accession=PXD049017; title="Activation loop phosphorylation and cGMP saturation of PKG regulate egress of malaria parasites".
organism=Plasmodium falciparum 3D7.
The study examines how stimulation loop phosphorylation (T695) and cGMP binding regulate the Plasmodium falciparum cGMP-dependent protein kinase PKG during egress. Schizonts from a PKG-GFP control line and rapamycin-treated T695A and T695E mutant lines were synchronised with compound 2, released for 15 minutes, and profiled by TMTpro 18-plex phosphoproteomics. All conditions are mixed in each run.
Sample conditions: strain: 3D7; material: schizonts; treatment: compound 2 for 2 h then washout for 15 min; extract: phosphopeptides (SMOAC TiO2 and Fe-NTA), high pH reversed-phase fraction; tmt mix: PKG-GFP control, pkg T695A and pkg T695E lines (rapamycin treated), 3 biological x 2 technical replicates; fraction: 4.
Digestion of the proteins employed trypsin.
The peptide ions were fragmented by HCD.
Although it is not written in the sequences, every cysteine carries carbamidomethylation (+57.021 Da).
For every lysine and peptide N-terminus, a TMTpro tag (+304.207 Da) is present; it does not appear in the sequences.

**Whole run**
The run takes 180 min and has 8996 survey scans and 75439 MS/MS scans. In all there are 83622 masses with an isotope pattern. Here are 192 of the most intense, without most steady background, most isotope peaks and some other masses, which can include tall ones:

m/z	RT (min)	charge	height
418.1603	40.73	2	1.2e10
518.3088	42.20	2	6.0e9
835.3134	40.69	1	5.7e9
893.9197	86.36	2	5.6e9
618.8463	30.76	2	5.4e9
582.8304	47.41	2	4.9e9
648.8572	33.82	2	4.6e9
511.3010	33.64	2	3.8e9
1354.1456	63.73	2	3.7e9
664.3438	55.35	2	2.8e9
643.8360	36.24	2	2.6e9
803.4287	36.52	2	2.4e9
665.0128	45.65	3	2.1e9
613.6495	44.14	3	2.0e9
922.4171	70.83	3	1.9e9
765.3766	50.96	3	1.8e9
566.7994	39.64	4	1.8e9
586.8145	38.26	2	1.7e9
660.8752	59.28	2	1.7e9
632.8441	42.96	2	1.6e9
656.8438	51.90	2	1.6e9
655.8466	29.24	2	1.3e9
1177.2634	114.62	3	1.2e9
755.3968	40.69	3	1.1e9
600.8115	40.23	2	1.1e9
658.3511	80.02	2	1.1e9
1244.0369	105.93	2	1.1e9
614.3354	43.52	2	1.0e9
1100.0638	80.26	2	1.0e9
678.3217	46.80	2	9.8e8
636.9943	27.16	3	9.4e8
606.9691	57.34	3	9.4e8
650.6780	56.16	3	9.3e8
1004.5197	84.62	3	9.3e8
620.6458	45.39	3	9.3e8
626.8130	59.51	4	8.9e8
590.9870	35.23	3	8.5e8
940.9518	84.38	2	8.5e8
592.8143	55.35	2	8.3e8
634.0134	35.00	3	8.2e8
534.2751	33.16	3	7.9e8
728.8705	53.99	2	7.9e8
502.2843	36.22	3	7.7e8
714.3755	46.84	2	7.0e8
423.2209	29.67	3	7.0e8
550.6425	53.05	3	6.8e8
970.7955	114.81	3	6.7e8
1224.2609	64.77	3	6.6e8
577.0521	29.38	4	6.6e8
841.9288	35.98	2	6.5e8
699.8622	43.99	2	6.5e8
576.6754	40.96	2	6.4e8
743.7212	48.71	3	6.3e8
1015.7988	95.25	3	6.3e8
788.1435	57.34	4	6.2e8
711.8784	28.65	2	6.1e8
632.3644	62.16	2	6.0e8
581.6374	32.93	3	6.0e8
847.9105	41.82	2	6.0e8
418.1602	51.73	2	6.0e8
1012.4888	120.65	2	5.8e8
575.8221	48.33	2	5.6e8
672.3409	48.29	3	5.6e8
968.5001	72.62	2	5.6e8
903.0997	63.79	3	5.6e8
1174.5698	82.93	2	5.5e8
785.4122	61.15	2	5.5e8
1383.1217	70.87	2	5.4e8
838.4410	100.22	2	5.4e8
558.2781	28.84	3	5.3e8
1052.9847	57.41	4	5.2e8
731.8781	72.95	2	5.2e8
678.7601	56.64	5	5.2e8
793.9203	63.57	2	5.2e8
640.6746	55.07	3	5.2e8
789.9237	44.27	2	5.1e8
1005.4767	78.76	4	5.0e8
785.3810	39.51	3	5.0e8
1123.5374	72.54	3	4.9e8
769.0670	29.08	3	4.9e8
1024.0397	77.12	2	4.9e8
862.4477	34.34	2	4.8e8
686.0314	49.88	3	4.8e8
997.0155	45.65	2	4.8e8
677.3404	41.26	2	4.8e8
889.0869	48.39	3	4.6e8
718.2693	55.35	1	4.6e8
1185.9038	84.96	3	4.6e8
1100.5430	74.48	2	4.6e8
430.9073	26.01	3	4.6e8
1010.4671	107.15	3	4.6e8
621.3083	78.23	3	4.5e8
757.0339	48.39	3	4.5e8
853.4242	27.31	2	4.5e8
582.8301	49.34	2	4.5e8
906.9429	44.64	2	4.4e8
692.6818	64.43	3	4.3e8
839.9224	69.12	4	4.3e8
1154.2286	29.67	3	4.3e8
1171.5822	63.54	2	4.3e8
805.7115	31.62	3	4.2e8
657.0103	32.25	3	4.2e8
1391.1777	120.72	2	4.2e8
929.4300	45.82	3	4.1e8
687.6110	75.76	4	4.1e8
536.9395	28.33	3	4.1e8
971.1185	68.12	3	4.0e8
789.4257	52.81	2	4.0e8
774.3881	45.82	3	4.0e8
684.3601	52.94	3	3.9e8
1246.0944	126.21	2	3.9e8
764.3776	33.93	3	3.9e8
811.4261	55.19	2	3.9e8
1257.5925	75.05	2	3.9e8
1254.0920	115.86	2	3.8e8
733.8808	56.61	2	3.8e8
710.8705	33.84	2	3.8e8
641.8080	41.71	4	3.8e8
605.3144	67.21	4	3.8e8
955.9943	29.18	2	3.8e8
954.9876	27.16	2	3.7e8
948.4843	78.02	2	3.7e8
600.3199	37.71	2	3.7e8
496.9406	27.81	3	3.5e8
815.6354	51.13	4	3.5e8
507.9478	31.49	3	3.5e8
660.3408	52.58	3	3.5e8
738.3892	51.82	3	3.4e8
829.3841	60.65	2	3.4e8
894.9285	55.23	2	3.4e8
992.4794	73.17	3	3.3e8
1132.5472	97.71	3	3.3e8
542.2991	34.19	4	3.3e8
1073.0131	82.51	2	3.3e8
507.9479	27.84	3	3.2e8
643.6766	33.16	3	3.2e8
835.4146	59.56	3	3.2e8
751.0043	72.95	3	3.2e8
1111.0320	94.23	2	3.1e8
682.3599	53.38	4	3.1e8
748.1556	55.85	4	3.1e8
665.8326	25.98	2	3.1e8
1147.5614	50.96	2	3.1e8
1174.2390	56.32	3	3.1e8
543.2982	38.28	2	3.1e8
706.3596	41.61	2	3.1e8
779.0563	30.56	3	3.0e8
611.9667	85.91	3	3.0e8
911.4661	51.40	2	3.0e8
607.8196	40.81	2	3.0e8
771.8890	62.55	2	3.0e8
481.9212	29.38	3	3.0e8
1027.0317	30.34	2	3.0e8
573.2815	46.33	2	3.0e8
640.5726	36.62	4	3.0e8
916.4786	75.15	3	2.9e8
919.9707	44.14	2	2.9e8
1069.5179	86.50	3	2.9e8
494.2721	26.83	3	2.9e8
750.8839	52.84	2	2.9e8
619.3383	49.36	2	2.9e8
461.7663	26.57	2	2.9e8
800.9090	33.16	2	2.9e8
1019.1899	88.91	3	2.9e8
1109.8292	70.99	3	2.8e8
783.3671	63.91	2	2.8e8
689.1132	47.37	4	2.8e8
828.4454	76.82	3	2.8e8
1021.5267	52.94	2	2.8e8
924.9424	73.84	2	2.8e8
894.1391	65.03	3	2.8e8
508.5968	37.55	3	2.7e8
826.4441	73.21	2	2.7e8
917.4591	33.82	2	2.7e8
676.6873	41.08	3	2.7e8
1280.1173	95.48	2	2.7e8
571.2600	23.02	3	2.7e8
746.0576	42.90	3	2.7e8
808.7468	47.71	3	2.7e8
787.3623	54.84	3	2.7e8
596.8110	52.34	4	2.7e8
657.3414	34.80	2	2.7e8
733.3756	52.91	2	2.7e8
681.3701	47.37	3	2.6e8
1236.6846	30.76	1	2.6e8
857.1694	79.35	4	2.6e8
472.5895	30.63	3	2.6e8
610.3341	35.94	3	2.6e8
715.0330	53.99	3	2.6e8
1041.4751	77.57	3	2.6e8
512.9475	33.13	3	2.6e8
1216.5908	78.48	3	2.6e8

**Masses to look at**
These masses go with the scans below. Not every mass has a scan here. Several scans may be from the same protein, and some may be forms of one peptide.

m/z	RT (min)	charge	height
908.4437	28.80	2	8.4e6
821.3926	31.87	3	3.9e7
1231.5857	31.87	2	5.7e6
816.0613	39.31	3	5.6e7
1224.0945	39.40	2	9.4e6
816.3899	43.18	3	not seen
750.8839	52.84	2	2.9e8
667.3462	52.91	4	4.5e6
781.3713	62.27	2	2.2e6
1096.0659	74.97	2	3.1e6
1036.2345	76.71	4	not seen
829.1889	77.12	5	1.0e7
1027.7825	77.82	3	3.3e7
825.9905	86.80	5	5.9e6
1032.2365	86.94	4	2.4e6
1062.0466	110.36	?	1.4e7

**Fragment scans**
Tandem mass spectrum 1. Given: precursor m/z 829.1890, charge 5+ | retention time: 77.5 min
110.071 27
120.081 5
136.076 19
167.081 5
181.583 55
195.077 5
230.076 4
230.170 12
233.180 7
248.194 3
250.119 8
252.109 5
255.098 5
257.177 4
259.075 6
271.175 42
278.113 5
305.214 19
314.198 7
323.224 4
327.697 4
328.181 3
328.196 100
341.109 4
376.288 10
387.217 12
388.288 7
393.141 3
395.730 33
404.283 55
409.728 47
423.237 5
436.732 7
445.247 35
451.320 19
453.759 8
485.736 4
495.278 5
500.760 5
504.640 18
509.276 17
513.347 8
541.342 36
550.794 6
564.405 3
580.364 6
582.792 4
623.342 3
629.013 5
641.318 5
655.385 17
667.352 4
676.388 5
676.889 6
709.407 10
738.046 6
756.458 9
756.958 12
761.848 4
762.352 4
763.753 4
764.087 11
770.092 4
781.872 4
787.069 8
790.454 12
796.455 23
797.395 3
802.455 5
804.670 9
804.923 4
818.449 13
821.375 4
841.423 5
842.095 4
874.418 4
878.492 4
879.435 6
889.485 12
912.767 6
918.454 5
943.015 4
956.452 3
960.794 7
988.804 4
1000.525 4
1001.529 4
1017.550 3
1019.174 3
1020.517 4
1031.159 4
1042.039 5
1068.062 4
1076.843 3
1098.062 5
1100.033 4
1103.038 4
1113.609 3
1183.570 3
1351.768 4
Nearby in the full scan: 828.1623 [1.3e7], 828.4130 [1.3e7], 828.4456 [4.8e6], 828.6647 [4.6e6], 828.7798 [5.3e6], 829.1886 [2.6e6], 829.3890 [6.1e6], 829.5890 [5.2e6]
Leading candidate: VHNYAQM[Oxidation]EDNY[Phospho]FETDEEDKRVDEEK
Match confidence: 65%
Lower-ranked matches: VHNYAQM[Oxidation]EDNYFET[Phospho]DEEDKRVDEEK (confidence 30%)
The site of the modification is ambiguous.
Assigned peaks under the best match: 328.20: b3²⁺, 404.28: b1, 409.73: b4²⁺, 271.18: b2²⁺, 541.34: b2, 445.25: b5²⁺, 110.07: H immonium, 136.08: Y immonium, 451.32: y1, 305.21: intact tag, 504.64: y7³⁺, 655.39: b3, 509.28: b6²⁺, 818.45: b4, 790.45: a4, 889.49: b5, 756.96: y7²⁺+i, 376.29: a1, 709.41: y3, 756.46: y7²⁺, 250.12: internal NY-CO, 513.35: a2, 436.73: b5-NH3²⁺, 580.36: y2, 120.08: F immonium, 629.01: y10³⁺, 252.11: internal HN, 278.11: internal NY, 500.76: b6-NH3²⁺, 1042.04: y12-H2O²⁺, 762.35: b10²⁺+i, 1000.53: y11²⁺, 230.08: internal DN, 667.35: y11³⁺, 761.85: b10²⁺, 582.79: b7²⁺, 878.49: y9²⁺, 943.02: y10²⁺, 1017.55: b6

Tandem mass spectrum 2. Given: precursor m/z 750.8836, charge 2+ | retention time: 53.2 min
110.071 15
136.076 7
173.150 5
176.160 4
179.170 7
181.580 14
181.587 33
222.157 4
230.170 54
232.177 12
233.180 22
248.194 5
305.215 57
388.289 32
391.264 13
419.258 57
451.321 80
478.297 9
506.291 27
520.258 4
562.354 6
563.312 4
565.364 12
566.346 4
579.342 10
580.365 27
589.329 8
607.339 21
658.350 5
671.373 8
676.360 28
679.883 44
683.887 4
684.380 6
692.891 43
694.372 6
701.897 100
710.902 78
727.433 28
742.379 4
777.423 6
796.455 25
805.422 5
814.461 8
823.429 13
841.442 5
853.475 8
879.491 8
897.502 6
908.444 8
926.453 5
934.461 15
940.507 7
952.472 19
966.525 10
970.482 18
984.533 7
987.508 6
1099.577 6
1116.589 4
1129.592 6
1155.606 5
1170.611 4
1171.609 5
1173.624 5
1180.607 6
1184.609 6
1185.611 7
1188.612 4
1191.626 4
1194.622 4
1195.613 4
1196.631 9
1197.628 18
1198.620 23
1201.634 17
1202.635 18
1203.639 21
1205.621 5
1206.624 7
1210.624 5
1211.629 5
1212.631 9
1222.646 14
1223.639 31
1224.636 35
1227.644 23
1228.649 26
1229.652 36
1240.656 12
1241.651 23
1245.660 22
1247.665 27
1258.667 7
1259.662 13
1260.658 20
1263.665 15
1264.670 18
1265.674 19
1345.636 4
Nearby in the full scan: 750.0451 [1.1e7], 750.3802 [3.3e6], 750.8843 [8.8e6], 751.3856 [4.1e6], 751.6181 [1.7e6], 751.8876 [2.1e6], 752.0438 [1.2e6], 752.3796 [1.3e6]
Leading candidate: NSTS[Phospho]FEK
Match confidence: 95%
Assigned peaks: 701.90: parent-H3PO4²⁺, 451.32: y1, 305.22: intact tag, 419.26: b1, 727.43: y3, 676.36: b4-H3PO4, 506.29: b2, 580.37: y2, 796.46: y4-H3PO4, 607.34: b3, 952.47: b6-H3PO4, 823.43: b5-H3PO4, 391.26: a1, 579.34: a3, 478.30: a2, 589.33: b3-H2O, 984.53: y6-H3PO4, 897.50: y5-H3PO4, 562.35: y2-H2O, 742.38: parent-NH3²⁺

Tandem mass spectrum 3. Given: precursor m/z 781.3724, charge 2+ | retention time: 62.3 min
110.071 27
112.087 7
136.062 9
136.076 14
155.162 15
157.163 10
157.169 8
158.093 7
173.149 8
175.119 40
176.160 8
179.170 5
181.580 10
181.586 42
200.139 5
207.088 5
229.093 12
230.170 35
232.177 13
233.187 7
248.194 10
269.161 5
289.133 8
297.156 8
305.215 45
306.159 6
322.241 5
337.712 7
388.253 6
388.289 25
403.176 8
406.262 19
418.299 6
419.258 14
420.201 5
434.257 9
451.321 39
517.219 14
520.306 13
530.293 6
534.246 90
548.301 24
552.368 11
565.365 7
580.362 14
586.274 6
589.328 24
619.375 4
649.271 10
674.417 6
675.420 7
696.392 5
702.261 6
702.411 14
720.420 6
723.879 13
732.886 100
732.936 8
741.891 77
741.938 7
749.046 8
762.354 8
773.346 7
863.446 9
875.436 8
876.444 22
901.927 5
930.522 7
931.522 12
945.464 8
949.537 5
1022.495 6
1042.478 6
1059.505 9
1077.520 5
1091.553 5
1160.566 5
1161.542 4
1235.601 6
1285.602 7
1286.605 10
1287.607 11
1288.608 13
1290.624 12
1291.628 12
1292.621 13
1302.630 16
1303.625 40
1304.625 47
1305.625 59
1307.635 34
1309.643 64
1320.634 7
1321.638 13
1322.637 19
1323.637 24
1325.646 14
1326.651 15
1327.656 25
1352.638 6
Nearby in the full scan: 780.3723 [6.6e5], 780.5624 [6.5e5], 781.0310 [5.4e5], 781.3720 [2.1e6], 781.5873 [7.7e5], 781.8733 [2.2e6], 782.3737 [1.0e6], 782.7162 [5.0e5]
Leading candidate: TNS[Phospho]IIDNNMR
Match confidence: 99%
Assigned peaks: 534.25: y4, 305.22: intact tag, 175.12: y1, 589.33: b3-H3PO4, 406.26: b1, 517.22: y4-NH3, 702.41: b4-H3PO4, 520.31: b2, 649.27: y5, 289.13: y2-NH3, 403.18: y3-NH3, 875.44: y7, 762.35: y6, 158.09: y1-NH3, 930.52: b6-H3PO4, 112.09: R-NH3 immonium, 306.16: y2, 420.20: y3

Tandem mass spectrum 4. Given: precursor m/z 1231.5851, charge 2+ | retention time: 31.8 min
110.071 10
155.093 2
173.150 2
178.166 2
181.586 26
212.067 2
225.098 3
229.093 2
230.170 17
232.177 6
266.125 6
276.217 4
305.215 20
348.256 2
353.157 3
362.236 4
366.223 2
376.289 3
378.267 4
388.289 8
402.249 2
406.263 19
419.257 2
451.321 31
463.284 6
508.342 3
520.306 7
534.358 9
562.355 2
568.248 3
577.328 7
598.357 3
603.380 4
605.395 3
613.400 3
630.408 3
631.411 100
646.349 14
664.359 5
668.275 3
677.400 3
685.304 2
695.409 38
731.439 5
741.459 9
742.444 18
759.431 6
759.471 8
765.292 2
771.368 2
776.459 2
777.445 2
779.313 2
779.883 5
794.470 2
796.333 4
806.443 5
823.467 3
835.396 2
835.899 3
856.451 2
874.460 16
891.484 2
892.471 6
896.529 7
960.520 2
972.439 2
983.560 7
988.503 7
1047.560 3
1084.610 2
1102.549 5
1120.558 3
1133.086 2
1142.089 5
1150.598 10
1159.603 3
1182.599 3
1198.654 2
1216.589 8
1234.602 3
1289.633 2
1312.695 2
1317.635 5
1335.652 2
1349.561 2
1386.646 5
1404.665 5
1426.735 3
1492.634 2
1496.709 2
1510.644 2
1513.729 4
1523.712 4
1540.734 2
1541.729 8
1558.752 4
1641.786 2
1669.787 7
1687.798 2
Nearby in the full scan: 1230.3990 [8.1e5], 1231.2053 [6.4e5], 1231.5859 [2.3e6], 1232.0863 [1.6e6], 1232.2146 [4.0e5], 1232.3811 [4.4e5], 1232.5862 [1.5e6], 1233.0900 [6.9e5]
Leading candidate: TGGGSLDNNNT[Phospho]SHQPM[Oxidation]K
Match confidence: 75%
Lower-ranked matches: TGGGSLDNNNTS[Phospho]HQPM[Oxidation]K (confidence 20%)
The site of the modification is ambiguous.
Assigned peaks under the best match: 631.41: y3-CH4SO, 695.41: y3, 451.32: y1, 305.22: intact tag, 406.26: b1, 874.46: b7-H2O, 646.35: b5-H2O, 110.07: H immonium, 534.36: y2-CH4SO, 1216.59: b10-H2O, 759.47: y4-CH4SO, 1541.73: b13-H3PO4, 896.53: y5-CH4SO, 988.50: b8-H2O, 577.33: b4, 983.56: y6-CH4SO, 1669.79: b14-H3PO4, 520.31: b3, 892.47: b7, 463.28: b2, 759.43: b6-H2O, 1102.55: b9-H2O, 1404.67: b12-H3PO4, 1317.64: b11-H3PO4, 664.36: b5, 806.44: y4-NH3, 378.27: a1, 353.16: internal SHQ, 1120.56: b9, 835.90: b14-H3PO4²⁺+i, 1182.60: parent-H3PO4²⁺, 1234.60: b10, 598.36: y2, 677.40: y3-H2O, 823.47: y4, 1047.56: y6, 835.40: b14-H3PO4²⁺, 777.45: b6, 771.37: b13-H3PO4²⁺, 960.52: y5

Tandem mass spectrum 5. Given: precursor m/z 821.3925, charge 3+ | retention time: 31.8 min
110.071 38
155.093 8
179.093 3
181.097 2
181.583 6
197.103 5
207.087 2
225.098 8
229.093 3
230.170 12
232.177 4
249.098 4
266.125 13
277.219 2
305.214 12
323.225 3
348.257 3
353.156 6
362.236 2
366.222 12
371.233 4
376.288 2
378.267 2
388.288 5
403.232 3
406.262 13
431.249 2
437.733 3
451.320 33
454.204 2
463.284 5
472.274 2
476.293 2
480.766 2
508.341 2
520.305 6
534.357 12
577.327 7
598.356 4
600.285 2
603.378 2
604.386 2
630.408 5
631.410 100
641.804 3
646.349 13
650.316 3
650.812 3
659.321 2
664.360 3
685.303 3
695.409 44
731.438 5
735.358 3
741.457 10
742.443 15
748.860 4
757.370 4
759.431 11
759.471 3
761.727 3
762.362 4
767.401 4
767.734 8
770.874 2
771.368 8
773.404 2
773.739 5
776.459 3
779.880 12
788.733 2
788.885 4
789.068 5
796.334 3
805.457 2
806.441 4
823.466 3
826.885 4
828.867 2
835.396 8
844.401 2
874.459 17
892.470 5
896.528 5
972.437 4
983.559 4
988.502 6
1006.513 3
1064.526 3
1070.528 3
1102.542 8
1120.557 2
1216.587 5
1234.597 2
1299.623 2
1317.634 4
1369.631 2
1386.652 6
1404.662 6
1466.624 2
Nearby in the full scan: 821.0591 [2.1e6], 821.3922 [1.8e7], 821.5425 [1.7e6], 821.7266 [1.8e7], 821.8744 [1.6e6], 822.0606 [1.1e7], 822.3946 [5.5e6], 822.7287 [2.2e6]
Leading candidate: TGGGSLDNNNT[Phospho]SHQPM[Oxidation]K
Match confidence: 60%
Lower-ranked matches: TGGGS[Phospho]LDNNNTSHQPM[Oxidation]K (confidence 30%); TGGGSLDNNNTS[Phospho]HQPM[Oxidation]K (confidence 10%)
The site of the modification is ambiguous.
Assigned peaks under the best match: 631.41: y3-CH4SO, 695.41: y3, 110.07: H immonium, 451.32: y1, 874.46: b7-H2O, 406.26: b1, 646.35: b5-H2O, 305.21: intact tag, 534.36: y2-CH4SO, 759.43: b6-H2O, 835.40: b14-H3PO4²⁺, 1102.54: b9-H2O, 771.37: b13-H3PO4²⁺, 577.33: b4, 1404.66: b12-H3PO4, 353.16: internal SHQ, 988.50: b8-H2O, 520.31: b3, 892.47: b7, 789.07: parent-H3PO4³⁺+i, 896.53: y5-CH4SO, 463.28: b2, 1216.59: b10-H2O, 1317.63: b11-H3PO4, 983.56: y6-CH4SO, 806.44: y4-NH3, 598.36: y2, 759.47: y4-CH4SO, 823.47: y4, 664.36: b5, 1006.51: b8, 788.73: parent-H3PO4³⁺, 805.46: y4-H2O, 1120.56: b9, 1234.60: b10, 378.27: a1, 480.77: y5²⁺

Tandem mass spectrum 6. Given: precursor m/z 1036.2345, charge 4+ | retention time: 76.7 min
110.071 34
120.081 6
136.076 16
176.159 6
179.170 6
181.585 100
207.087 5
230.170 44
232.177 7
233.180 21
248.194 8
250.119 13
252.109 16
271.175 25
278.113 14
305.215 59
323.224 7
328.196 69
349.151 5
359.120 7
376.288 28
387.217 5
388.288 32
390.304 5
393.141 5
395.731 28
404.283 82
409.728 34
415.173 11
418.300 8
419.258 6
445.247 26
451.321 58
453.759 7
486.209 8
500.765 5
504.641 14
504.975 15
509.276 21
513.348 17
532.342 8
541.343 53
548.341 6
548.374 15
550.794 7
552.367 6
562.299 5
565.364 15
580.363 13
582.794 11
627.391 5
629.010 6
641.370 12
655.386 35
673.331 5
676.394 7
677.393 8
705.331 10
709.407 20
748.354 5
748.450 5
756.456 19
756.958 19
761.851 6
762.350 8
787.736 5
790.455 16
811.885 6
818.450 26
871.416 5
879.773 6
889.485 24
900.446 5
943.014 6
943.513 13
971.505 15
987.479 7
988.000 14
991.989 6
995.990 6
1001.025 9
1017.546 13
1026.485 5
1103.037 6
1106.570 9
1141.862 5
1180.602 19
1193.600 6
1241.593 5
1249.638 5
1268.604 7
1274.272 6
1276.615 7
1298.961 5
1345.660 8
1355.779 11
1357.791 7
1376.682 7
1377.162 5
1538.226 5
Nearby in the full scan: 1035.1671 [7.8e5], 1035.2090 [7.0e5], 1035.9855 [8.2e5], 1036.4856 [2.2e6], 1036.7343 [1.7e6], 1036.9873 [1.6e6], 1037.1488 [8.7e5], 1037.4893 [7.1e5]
Leading candidate: VHNYAQM[Oxidation]EDNYFET[Phospho]DEEDKRVDEEK
Match confidence: 85%
Lower-ranked matches: VHNYAQM[Oxidation]EDNY[Phospho]FETDEEDKRVDEEK (confidence 10%)
The site of the modification is ambiguous.
Assigned peaks under the best match: 404.28: b1, 328.20: b3²⁺, 305.22: intact tag, 451.32: y1, 541.34: b2, 655.39: b3, 110.07: H immonium, 409.73: b4²⁺, 376.29: a1, 445.25: b5²⁺, 818.45: b4, 271.18: b2²⁺, 889.49: b5, 509.28: b6²⁺, 709.41: y3, 756.96: y7²⁺+i, 756.46: y7²⁺, 513.35: a2, 790.46: a4, 136.08: Y immonium, 252.11: internal HN, 504.98: y7³⁺+i, 504.64: y7³⁺, 278.11: internal NY, 580.36: y2, 250.12: internal NY-CO, 943.51: y10²⁺+i, 1017.55: b6, 415.17: internal HNY, 582.79: b7²⁺, 1106.57: y13-H3PO4²⁺, 762.35: b10²⁺+i, 486.21: internal HNYA, 359.12: internal EDN, 120.08: F immonium, 943.01: y10²⁺, 761.85: b10²⁺, 629.01: y10³⁺, 627.39: a3, 500.77: b6-NH3²⁺, 349.15: internal NYA, 393.14: internal DNY

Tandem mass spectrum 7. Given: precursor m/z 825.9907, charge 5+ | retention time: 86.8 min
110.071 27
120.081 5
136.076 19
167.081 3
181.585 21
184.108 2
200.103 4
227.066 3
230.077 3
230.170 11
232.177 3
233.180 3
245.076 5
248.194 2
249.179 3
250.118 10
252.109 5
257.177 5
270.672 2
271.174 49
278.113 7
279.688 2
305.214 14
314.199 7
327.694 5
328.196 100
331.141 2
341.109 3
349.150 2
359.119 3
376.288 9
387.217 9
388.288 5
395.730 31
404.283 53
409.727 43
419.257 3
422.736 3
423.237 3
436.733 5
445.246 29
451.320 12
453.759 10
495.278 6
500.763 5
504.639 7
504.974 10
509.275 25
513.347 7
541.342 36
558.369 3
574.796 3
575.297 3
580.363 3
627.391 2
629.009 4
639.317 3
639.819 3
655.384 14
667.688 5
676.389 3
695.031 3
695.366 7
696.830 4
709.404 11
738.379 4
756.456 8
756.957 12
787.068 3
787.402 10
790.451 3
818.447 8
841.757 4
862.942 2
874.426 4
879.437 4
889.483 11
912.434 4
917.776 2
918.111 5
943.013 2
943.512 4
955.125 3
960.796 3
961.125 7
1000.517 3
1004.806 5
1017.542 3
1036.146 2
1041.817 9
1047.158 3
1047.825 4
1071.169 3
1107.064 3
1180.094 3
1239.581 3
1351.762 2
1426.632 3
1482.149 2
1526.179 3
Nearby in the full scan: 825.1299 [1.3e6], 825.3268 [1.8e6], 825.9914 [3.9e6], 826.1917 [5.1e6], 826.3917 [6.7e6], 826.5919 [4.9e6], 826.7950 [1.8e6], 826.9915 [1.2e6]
Relative to scan 6, this peptide measures about 15.99 Da lighter. Recurring here: that scan's b6²⁺, y1, y2, y3, y7²⁺, y7³⁺, y10²⁺ and y10³⁺. Moved by the same mass, divided by the ion's charge: scan 6's b7²⁺ to 574.80.
Leading candidate: VHNYAQMEDNY[Phospho]FETDEEDKRVDEEK
Match confidence: 65%
Lower-ranked matches: VHNYAQMEDNYFET[Phospho]DEEDKRVDEEK (confidence 30%)
The site of the modification is ambiguous.
Assigned peaks under the best match: 328.20: b3²⁺, 404.28: b1, 271.17: b2²⁺, 409.73: b4²⁺, 541.34: b2, 445.25: b5²⁺, 110.07: H immonium, 509.28: b6²⁺, 136.08: Y immonium, 655.38: b3, 305.21: intact tag, 756.96: y7²⁺+i, 451.32: y1, 709.40: y3, 889.48: b5, 504.97: y7³⁺+i, 250.12: internal NY-CO, 376.29: a1, 818.45: b4, 756.46: y7²⁺, 504.64: y7³⁺, 513.35: a2, 278.11: internal NY, 252.11: internal HN, 120.08: F immonium, 436.73: b5-NH3²⁺, 500.76: b6-NH3²⁺, 245.08: internal ED, 943.51: y10²⁺+i, 200.10: internal AQ, 629.01: y10³⁺, 696.83: b9²⁺, 639.82: b8²⁺+i, 1180.09: y14-H2O²⁺, 1107.06: y13-NH3²⁺, 580.36: y2, 1017.54: b6, 1000.52: y11²⁺, 230.08: internal DN, 639.32: b8²⁺, 790.45: a4, 341.11: internal EDN-H2O, 575.30: b7²⁺+i, 574.80: b7²⁺, 227.07: internal ED-H2O, 359.12: internal EDN, 349.15: internal NYA, 627.39: a3, 331.14: internal AQM, 943.01: y10²⁺

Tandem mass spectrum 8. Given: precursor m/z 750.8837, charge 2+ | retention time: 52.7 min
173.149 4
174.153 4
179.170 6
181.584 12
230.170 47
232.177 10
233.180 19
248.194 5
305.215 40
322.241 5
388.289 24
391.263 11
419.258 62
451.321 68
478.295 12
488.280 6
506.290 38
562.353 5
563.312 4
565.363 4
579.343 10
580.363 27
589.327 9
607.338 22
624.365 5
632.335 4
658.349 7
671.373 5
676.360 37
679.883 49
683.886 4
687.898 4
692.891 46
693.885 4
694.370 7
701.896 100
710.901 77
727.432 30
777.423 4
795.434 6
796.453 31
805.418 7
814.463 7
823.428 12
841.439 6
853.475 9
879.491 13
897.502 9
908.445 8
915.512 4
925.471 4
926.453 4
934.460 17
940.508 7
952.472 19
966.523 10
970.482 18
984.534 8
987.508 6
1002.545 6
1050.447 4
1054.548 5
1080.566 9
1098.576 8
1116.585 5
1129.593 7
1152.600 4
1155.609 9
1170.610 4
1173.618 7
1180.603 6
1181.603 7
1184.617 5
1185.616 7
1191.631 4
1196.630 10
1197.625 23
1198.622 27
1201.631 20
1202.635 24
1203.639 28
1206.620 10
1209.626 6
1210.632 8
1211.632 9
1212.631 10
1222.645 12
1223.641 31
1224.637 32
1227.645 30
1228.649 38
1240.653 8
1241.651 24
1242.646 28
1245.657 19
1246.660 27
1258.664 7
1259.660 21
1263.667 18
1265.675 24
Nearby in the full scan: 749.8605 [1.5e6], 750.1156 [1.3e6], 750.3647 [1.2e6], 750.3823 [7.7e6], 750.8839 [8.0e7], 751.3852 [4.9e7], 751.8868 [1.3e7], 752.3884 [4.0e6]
Same precursor as scan 2. The peaks in common include that scan's b1, b2, b3, y1, y2 and y3.
Leading candidate: NSTS[Phospho]FEK
Match confidence: 95%
Assigned peaks: 701.90: parent-H3PO4²⁺, 451.32: y1, 419.26: b1, 305.22: intact tag, 506.29: b2, 676.36: b4-H3PO4, 796.45: y4-H3PO4, 727.43: y3, 580.36: y2, 607.34: b3, 952.47: b6-H3PO4, 478.30: a2, 823.43: b5-H3PO4, 391.26: a1, 579.34: a3, 897.50: y5-H3PO4, 589.33: b3-H2O, 984.53: y6-H3PO4, 488.28: b2-H2O, 562.35: y2-H2O, 1050.45: b6

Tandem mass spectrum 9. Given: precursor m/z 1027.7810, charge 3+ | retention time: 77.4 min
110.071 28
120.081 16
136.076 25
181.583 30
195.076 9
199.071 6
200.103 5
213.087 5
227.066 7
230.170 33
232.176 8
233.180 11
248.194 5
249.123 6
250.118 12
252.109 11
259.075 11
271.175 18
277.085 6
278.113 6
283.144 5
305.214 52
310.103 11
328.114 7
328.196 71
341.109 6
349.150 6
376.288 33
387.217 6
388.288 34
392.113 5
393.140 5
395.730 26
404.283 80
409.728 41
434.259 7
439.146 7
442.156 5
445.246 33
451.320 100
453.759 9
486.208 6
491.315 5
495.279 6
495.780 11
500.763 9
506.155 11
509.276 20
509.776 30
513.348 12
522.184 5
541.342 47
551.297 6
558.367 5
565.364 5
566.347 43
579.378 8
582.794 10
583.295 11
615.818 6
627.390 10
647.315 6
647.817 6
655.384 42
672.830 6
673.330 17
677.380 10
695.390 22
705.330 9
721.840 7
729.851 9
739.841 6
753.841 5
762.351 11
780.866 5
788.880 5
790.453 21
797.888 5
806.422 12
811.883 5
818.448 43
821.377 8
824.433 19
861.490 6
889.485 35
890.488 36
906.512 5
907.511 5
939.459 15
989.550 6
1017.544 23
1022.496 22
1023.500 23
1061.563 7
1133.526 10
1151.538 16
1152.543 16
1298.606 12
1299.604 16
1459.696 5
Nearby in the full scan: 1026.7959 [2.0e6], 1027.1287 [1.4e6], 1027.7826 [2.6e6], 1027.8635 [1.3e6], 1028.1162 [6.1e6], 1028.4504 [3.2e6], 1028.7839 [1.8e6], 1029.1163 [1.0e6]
Compared with scan 6, this peptide measures about 1060.59 Da lighter. The peaks in common include that scan's b4, b4²⁺, b5, b5²⁺, b6, b6²⁺, b7²⁺ and y1.
Leading candidate: VHNYAQM[Oxidation]EDNYFET[Phospho]DEEDK
Match confidence: 99%
Assigned peaks: 451.32: y1, 404.28: b1, 328.20: b3²⁺, 305.21: intact tag, 541.34: b2, 818.45: b4, 566.35: y2, 655.38: b3, 409.73: b4²⁺, 890.49: b5+i, 889.49: b5, 445.25: b5²⁺, 376.29: a1, 110.07: H immonium, 136.08: Y immonium, 1017.54: b6, 1023.50: y6-H3PO4+i, 1022.50: y6-H3PO4, 695.39: y3, 790.45: a4, 509.28: b6²⁺, 824.43: y4, 271.18: b2²⁺, 1152.54: y7-H3PO4+i, 1299.60: y8-H3PO4+i, 1151.54: y7-H3PO4, 120.08: F immonium, 939.46: y5, 1298.61: y8-H3PO4, 250.12: internal NY-CO, 513.35: a2, 806.42: y4-H2O, 259.08: internal M[Oxidation]E-H2O, 506.16: internal M[Oxidation]EDN, 583.30: b7²⁺+i, 252.11: internal HN, 627.39: a3, 582.79: b7²⁺, 677.38: y3-H2O, 500.76: b6-NH3²⁺, 277.09: internal M[Oxidation]E, 647.82: b8²⁺+i, 861.49: a5, 278.11: internal NY, 989.55: a6, 349.15: internal NYA, 647.32: b8²⁺, 486.21: internal HNYA, 392.11: internal M[Oxidation]ED, 393.14: internal DNY, 522.18: internal EDNY, 200.10: internal AQ

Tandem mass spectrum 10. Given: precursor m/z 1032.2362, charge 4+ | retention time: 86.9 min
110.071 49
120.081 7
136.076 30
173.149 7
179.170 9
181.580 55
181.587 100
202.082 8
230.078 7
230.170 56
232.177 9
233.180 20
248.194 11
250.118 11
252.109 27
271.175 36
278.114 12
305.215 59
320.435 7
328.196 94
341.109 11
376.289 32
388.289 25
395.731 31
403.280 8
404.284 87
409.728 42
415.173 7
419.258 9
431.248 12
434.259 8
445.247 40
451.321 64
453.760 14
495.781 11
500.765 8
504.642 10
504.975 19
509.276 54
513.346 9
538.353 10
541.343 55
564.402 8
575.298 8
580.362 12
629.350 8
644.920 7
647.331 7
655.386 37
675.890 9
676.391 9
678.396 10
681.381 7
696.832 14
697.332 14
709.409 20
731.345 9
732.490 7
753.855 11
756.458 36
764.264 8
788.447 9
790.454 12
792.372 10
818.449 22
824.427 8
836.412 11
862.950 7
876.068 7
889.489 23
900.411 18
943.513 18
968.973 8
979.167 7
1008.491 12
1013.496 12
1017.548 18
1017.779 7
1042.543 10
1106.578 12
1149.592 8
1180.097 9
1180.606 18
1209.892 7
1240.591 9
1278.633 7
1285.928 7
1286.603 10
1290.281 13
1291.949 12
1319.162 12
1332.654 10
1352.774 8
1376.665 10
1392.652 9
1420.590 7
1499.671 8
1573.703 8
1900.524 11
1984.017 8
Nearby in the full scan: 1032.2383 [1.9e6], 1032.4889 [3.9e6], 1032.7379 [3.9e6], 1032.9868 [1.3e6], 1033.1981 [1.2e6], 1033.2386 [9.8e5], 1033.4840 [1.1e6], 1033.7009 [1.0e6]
Against scan 6, this peptide measures about 15.99 Da lighter. Recurring here: scan 6's b5²⁺, b6, b6²⁺, y1, y2, y3, y7²⁺ and y7³⁺. Moved by the same mass, divided by the ion's charge: scan 6's b10²⁺ to 753.86.
Leading candidate: VHNYAQMEDNYFET[Phospho]DEEDKRVDEEK
Match confidence: 90%
Lower-ranked matches: VHNYAQMEDNY[Phospho]FETDEEDKRVDEEK (confidence 5%)
The site of the modification is ambiguous.
Assigned peaks under the best match: 328.20: b3²⁺, 404.28: b1, 451.32: y1, 305.22: intact tag, 541.34: b2, 509.28: b6²⁺, 110.07: H immonium, 409.73: b4²⁺, 445.25: b5²⁺, 655.39: b3, 271.18: b2²⁺, 756.46: y7²⁺, 376.29: a1, 136.08: Y immonium, 252.11: internal HN, 889.49: b5, 818.45: b4, 709.41: y3, 1017.55: b6, 900.41: b12-NH3²⁺, 1180.61: y14-H3PO4²⁺+i, 697.33: b9²⁺+i, 696.83: b9²⁺, 278.11: internal NY, 790.45: a4, 580.36: y2, 250.12: internal NY-CO, 753.86: b10²⁺, 504.64: y7³⁺, 1180.10: y14-H3PO4²⁺, 513.35: a2, 1392.65: b9, 202.08: internal DN-CO, 500.77: b6-NH3²⁺, 824.43: y4, 415.17: internal HNY, 230.08: internal DN, 120.08: F immonium

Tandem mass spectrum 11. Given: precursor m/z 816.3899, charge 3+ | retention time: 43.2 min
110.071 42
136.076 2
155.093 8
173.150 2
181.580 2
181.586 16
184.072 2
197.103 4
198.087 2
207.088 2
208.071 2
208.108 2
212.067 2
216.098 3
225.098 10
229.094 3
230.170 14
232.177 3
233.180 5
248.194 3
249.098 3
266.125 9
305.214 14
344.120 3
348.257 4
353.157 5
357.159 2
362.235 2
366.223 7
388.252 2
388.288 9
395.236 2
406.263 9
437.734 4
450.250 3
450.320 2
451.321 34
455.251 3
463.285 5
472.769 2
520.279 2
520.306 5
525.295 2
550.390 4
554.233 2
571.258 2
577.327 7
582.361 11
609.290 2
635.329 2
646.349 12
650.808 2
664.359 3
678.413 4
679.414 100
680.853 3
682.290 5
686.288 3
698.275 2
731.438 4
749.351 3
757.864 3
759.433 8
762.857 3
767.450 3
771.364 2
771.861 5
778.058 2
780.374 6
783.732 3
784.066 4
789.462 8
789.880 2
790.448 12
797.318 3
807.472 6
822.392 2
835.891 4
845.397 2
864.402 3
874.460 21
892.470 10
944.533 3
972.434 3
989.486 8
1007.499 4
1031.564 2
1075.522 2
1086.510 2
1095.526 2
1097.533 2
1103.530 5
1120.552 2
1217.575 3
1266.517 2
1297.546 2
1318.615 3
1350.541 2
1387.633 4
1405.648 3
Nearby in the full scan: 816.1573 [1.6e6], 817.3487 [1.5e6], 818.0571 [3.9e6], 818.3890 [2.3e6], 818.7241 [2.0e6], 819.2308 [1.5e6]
Leading candidate: TGGGSLDN[Deamidated]NNT[Phospho]SHQPMK
Match confidence: 70%
Lower-ranked matches: TGGGSLDNNN[Deamidated]T[Phospho]SHQPMK (confidence 15%)
Assigned peaks under the best match: 679.41: y3, 110.07: H immonium, 451.32: y1, 874.46: b7-H2O, 305.21: intact tag, 646.35: b5-H2O, 790.45: y4-NH3, 582.36: y2, 225.10: internal SH, 892.47: b7, 266.13: internal HQ, 406.26: b1, 989.49: b8-H2O, 789.46: y4-H2O, 759.43: b6-H2O, 577.33: b4, 807.47: y4, 353.16: internal SHQ, 463.29: b2, 1103.53: b9-H2O, 520.31: b3, 771.86: b13-H3PO4²⁺, 197.10: internal SH-CO, 784.07: parent-H3PO4³⁺+i, 835.89: b14-H3PO4²⁺, 1007.50: b8, 944.53: y5, 344.12: internal N[Deamidated]NN, 1405.65: b12-H3PO4, 1217.58: b10-H2O, 1318.62: b11-H3PO4, 783.73: parent-H3PO4³⁺, 229.09: internal NN, 664.36: b5, 1031.56: y6, 357.16: internal QPM, 207.09: internal SH-H2O, 472.77: y5²⁺

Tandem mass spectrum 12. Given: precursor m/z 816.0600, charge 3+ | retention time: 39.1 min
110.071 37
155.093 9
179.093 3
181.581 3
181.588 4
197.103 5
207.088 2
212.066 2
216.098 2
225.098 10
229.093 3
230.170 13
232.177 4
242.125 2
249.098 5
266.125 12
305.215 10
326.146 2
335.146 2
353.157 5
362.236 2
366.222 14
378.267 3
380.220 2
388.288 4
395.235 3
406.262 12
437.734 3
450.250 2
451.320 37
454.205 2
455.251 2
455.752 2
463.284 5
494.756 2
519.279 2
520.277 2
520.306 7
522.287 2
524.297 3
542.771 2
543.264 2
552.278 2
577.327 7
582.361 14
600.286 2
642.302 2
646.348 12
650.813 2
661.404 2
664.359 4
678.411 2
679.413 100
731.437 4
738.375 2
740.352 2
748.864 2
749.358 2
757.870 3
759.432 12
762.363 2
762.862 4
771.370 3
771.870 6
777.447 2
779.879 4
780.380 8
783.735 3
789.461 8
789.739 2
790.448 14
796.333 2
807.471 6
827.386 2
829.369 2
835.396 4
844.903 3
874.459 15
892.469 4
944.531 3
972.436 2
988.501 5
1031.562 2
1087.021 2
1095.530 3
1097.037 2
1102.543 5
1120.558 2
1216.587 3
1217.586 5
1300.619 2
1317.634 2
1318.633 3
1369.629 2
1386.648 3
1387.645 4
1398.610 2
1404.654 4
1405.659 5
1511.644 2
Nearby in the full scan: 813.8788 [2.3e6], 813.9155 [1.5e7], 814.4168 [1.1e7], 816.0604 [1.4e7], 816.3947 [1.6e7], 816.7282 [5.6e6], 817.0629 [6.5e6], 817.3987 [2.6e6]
Leading candidate: TGGGS[Phospho]LDNNNTSHQPMK
Match confidence: 95%
Assigned peaks: 679.41: y3, 110.07: H immonium, 451.32: y1, 874.46: b7-H3PO4, 790.45: y4-NH3, 582.36: y2, 266.13: internal HQ, 406.26: b1, 646.35: b5-H3PO4, 759.43: b6-H3PO4, 305.22: intact tag, 225.10: internal SH, 789.46: y4-H2O, 577.33: b4, 520.31: b3, 807.47: y4, 463.28: b2, 197.10: internal SH-CO, 353.16: internal SHQ, 988.50: b8-H3PO4, 1102.54: b9-H3PO4, 835.40: b14-H3PO4²⁺, 229.09: internal NN, 771.37: b13-H3PO4²⁺, 1216.59: b10-H3PO4, 1318.63: b11-H3PO4+i, 378.27: a1, 944.53: y5, 335.15: internal SHQ-H2O, 1317.63: b11-H3PO4, 326.15: internal TSH, 972.44: b7, 1031.56: y6, 661.40: y3-H2O, 454.21: internal TSHQ, 207.09: internal SH-H2O, 216.10: internal NT

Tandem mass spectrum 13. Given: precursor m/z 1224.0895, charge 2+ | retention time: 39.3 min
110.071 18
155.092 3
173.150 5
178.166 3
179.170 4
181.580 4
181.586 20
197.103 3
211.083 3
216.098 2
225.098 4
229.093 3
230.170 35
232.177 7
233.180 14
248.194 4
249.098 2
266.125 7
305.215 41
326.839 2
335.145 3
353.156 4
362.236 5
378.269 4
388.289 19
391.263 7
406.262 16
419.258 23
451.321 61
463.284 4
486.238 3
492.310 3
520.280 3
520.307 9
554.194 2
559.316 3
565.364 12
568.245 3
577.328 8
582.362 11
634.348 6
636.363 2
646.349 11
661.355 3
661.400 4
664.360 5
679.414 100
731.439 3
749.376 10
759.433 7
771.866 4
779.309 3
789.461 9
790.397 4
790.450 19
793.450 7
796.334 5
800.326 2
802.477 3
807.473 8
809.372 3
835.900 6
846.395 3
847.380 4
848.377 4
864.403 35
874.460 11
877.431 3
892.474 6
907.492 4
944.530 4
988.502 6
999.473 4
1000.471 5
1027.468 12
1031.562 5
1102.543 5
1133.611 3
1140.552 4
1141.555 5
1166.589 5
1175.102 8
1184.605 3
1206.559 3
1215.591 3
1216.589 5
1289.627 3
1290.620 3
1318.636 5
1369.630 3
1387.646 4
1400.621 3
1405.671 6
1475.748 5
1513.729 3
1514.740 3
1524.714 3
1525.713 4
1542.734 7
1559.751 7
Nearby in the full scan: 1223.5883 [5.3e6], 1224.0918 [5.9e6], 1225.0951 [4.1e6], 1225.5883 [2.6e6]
Leading candidate: TGGGS[Phospho]LDNNNTSHQPMK with an M+1 precursor
Match confidence: 65%
Lower-ranked matches: TGGGSLDNNNT[Phospho]SHQPMK with an M+1 precursor (confidence 30%)
The site of the modification is ambiguous.
Assigned peaks under the best match: 679.41: y3, 451.32: y1, 305.22: intact tag, 790.45: y4-NH3, 110.07: H immonium, 406.26: b1, 874.46: b7-H3PO4, 582.36: y2, 646.35: b5-H3PO4, 520.31: b3, 789.46: y4-H2O, 807.47: y4, 577.33: b4, 759.43: b6-H3PO4, 988.50: b8-H3PO4, 1216.59: b10-H3PO4, 1102.54: b9-H3PO4, 1031.56: y6, 944.53: y5, 378.27: a1, 353.16: internal SHQ, 463.28: b2, 661.40: y3-H2O, 559.32: b4-H2O, 492.31: a3, 335.15: internal SHQ-H2O

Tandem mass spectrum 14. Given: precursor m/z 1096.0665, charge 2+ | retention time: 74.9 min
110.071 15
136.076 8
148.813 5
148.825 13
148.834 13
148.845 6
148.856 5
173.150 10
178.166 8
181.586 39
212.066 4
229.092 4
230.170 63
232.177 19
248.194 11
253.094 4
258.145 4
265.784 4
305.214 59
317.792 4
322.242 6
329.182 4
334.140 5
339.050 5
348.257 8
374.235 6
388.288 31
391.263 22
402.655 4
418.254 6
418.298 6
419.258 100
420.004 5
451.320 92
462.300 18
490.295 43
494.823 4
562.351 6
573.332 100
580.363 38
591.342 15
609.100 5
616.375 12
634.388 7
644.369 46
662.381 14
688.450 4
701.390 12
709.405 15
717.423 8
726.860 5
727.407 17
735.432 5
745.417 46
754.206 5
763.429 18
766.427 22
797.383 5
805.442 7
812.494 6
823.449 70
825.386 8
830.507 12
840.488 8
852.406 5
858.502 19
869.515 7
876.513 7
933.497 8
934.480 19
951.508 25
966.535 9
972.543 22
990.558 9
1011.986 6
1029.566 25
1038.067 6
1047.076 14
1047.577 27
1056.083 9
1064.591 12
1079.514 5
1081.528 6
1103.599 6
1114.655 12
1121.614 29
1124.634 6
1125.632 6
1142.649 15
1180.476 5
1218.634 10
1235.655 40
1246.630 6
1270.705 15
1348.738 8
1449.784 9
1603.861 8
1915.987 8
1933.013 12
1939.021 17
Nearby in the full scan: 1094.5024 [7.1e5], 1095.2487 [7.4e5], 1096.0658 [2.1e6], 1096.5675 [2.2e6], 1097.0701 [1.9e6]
Leading candidate: NATAT[Phospho]INGLQGGEEK
Match confidence: 90%
Lower-ranked matches: NAT[Phospho]ATINGLQGGEEK (confidence 5%)
The site of the modification is ambiguous.
Assigned peaks under the best match: 419.26: b1, 573.33: b3-H2O, 451.32: y1, 823.45: y5, 305.21: intact tag, 644.37: b4-H2O, 745.42: b5-H3PO4, 490.30: b2, 1235.66: y9, 580.36: y2, 1121.61: y8, 1047.58: parent-H3PO4²⁺+i, 1029.57: b8-H3PO4, 951.51: y6, 391.26: a1, 972.54: b7-H3PO4, 766.43: y4, 934.48: y6-NH3, 858.50: b6-H3PO4, 462.30: a2, 1142.65: b9-H3PO4, 591.34: b3, 709.41: y3, 1270.71: b10-H3PO4, 662.38: b4, 1047.08: parent-H3PO4²⁺, 1064.59: y7, 1218.63: y9-NH3, 1348.74: y10, 825.39: b5-H2O, 933.50: y6-H2O, 1603.86: y13-H3PO4, 805.44: y5-H2O, 634.39: a4, 562.35: y2-H2O, 1103.60: y8-H2O

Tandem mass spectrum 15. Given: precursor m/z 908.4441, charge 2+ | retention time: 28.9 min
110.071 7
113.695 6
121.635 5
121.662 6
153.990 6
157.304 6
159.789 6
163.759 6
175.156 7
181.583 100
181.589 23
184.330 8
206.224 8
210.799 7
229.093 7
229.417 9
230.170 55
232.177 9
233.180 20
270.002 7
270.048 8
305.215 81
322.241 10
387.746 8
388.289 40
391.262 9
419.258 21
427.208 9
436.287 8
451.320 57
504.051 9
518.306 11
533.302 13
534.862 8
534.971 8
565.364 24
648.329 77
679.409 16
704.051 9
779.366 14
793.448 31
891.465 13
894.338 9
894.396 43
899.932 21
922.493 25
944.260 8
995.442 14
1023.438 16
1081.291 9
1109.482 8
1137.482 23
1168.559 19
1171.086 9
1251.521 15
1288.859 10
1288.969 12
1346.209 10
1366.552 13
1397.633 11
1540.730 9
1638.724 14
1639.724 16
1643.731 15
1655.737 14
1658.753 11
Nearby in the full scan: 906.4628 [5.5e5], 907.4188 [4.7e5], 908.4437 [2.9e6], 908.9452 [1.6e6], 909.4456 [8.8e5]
Leading candidate: NNDMDENNNK
Match confidence: 99%
Assigned peaks: 305.22: intact tag, 648.33: b3, 451.32: y1, 894.40: b5, 793.45: y4, 922.49: y5, 565.36: y2, 1137.48: b7, 899.93: parent-NH3²⁺, 419.26: b1, 1168.56: y7, 679.41: y3, 1023.44: b6, 1251.52: b8, 779.37: b4, 995.44: a6, 533.30: b2, 1397.63: y9, 391.26: a1, 1109.48: a7

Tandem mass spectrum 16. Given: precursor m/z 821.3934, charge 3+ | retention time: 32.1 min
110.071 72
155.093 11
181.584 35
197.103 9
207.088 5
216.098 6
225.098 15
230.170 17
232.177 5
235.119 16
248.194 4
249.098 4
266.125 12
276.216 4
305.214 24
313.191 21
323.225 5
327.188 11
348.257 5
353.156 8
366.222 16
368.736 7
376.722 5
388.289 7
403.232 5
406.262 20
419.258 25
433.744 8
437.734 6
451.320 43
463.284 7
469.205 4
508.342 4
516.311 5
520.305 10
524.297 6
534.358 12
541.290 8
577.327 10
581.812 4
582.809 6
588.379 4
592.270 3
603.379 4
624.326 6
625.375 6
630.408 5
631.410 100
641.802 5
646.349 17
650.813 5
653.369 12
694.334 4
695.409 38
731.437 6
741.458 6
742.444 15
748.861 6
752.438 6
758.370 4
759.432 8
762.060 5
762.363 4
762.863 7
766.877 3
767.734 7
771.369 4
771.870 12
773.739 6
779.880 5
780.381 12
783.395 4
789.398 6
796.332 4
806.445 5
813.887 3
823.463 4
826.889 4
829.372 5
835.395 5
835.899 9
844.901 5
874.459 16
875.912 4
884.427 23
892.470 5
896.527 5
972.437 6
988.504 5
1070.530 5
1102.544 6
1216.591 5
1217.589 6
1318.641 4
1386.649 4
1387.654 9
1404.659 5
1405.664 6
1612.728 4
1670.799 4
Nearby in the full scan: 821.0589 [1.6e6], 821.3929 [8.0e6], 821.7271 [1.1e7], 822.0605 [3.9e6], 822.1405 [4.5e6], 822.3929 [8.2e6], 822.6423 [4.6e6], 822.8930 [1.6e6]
Compared with scan 12, this peptide measures about 16.00 Da heavier. Recurring here: that scan's b1, b2, b3, b4, b7 and y1. Moved by the same mass: that scan's y3 to 695.41, y4 to 823.46.
Leading candidate: TGGGS[Phospho]LDNNNTSHQPM[Oxidation]K
Match confidence: 99%
Assigned peaks: 631.41: y3-CH4SO, 110.07: H immonium, 451.32: y1, 695.41: y3, 305.21: intact tag, 406.26: b1, 646.35: b5-H3PO4, 874.46: b7-H3PO4, 534.36: y2-CH4SO, 577.33: b4, 520.31: b3, 835.90: b14-H3PO4²⁺+i, 759.43: b6-H3PO4, 353.16: internal SHQ, 463.28: b2, 1405.66: b12-H3PO4+i, 1102.54: b9-H3PO4, 972.44: b7, 1217.59: b10-H3PO4+i, 1216.59: b10-H3PO4, 988.50: b8-H3PO4, 1404.66: b12-H3PO4, 806.45: y4-NH3, 835.40: b14-H3PO4²⁺, 896.53: y5-CH4SO, 771.37: b13-H3PO4²⁺, 823.46: y4

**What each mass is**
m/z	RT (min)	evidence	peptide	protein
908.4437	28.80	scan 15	NNDMDENNNK	Chromodomain-helicase-DNA-binding protein 1 homolog, putative (Q8IJG6)
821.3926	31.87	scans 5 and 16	TGGGS[Phospho]LDNNNTSHQPM[Oxidation]K	Chromodomain-helicase-DNA-binding protein 1 homolog, putative (Q8IJG6)
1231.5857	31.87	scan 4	TGGGSLDNNNT[Phospho]SHQPM[Oxidation]K (site uncertain)	Chromodomain-helicase-DNA-binding protein 1 homolog, putative (Q8IJG6)
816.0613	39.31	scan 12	TGGGS[Phospho]LDNNNTSHQPMK	Chromodomain-helicase-DNA-binding protein 1 homolog, putative (Q8IJG6)
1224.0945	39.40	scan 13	TGGGS[Phospho]LDNNNTSHQPMK with an M+1 precursor (site uncertain)	Chromodomain-helicase-DNA-binding protein 1 homolog, putative (Q8IJG6)
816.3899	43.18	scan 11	TGGGSLDN[Deamidated]NNT[Phospho]SHQPMK (uncertain)	Chromodomain-helicase-DNA-binding protein 1 homolog, putative (Q8IJG6)
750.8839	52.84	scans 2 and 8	NSTS[Phospho]FEK	Chromodomain-helicase-DNA-binding protein 1 homolog, putative (Q8IJG6)
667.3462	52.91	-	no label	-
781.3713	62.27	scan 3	TNS[Phospho]IIDNNMR	Chromodomain-helicase-DNA-binding protein 1 homolog, putative (Q8IJG6)
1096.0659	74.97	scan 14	NATAT[Phospho]INGLQGGEEK (site uncertain)	Chromodomain-helicase-DNA-binding protein 1 homolog, putative (Q8IJG6)
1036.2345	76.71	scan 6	VHNYAQM[Oxidation]EDNYFET[Phospho]DEEDKRVDEEK (site uncertain)	Chromodomain-helicase-DNA-binding protein 1 homolog, putative (Q8IJG6)
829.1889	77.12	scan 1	VHNYAQM[Oxidation]EDNY[Phospho]FETDEEDKRVDEEK (site uncertain)	Chromodomain-helicase-DNA-binding protein 1 homolog, putative (Q8IJG6)
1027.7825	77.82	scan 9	VHNYAQM[Oxidation]EDNYFET[Phospho]DEEDK	Chromodomain-helicase-DNA-binding protein 1 homolog, putative (Q8IJG6)
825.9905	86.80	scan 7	VHNYAQMEDNY[Phospho]FETDEEDKRVDEEK (site uncertain)	Chromodomain-helicase-DNA-binding protein 1 homolog, putative (Q8IJG6)
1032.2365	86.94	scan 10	VHNYAQMEDNYFET[Phospho]DEEDKRVDEEK (site uncertain)	Chromodomain-helicase-DNA-binding protein 1 homolog, putative (Q8IJG6)
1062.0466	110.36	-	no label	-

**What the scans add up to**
- Scans 1, 2, 3, 4, 5, 6, 7, 8, 9, 10, 11, 12, 13, 14, 15 and 16: 7 peptides of Chromodomain-helicase-DNA-binding protein 1 homolog, putative (PF3D7_1023900, Q8IJG6). These scans cover residues 310-326, 398-414, 517-526, 818-832 and 928-952 of its 3328 residues.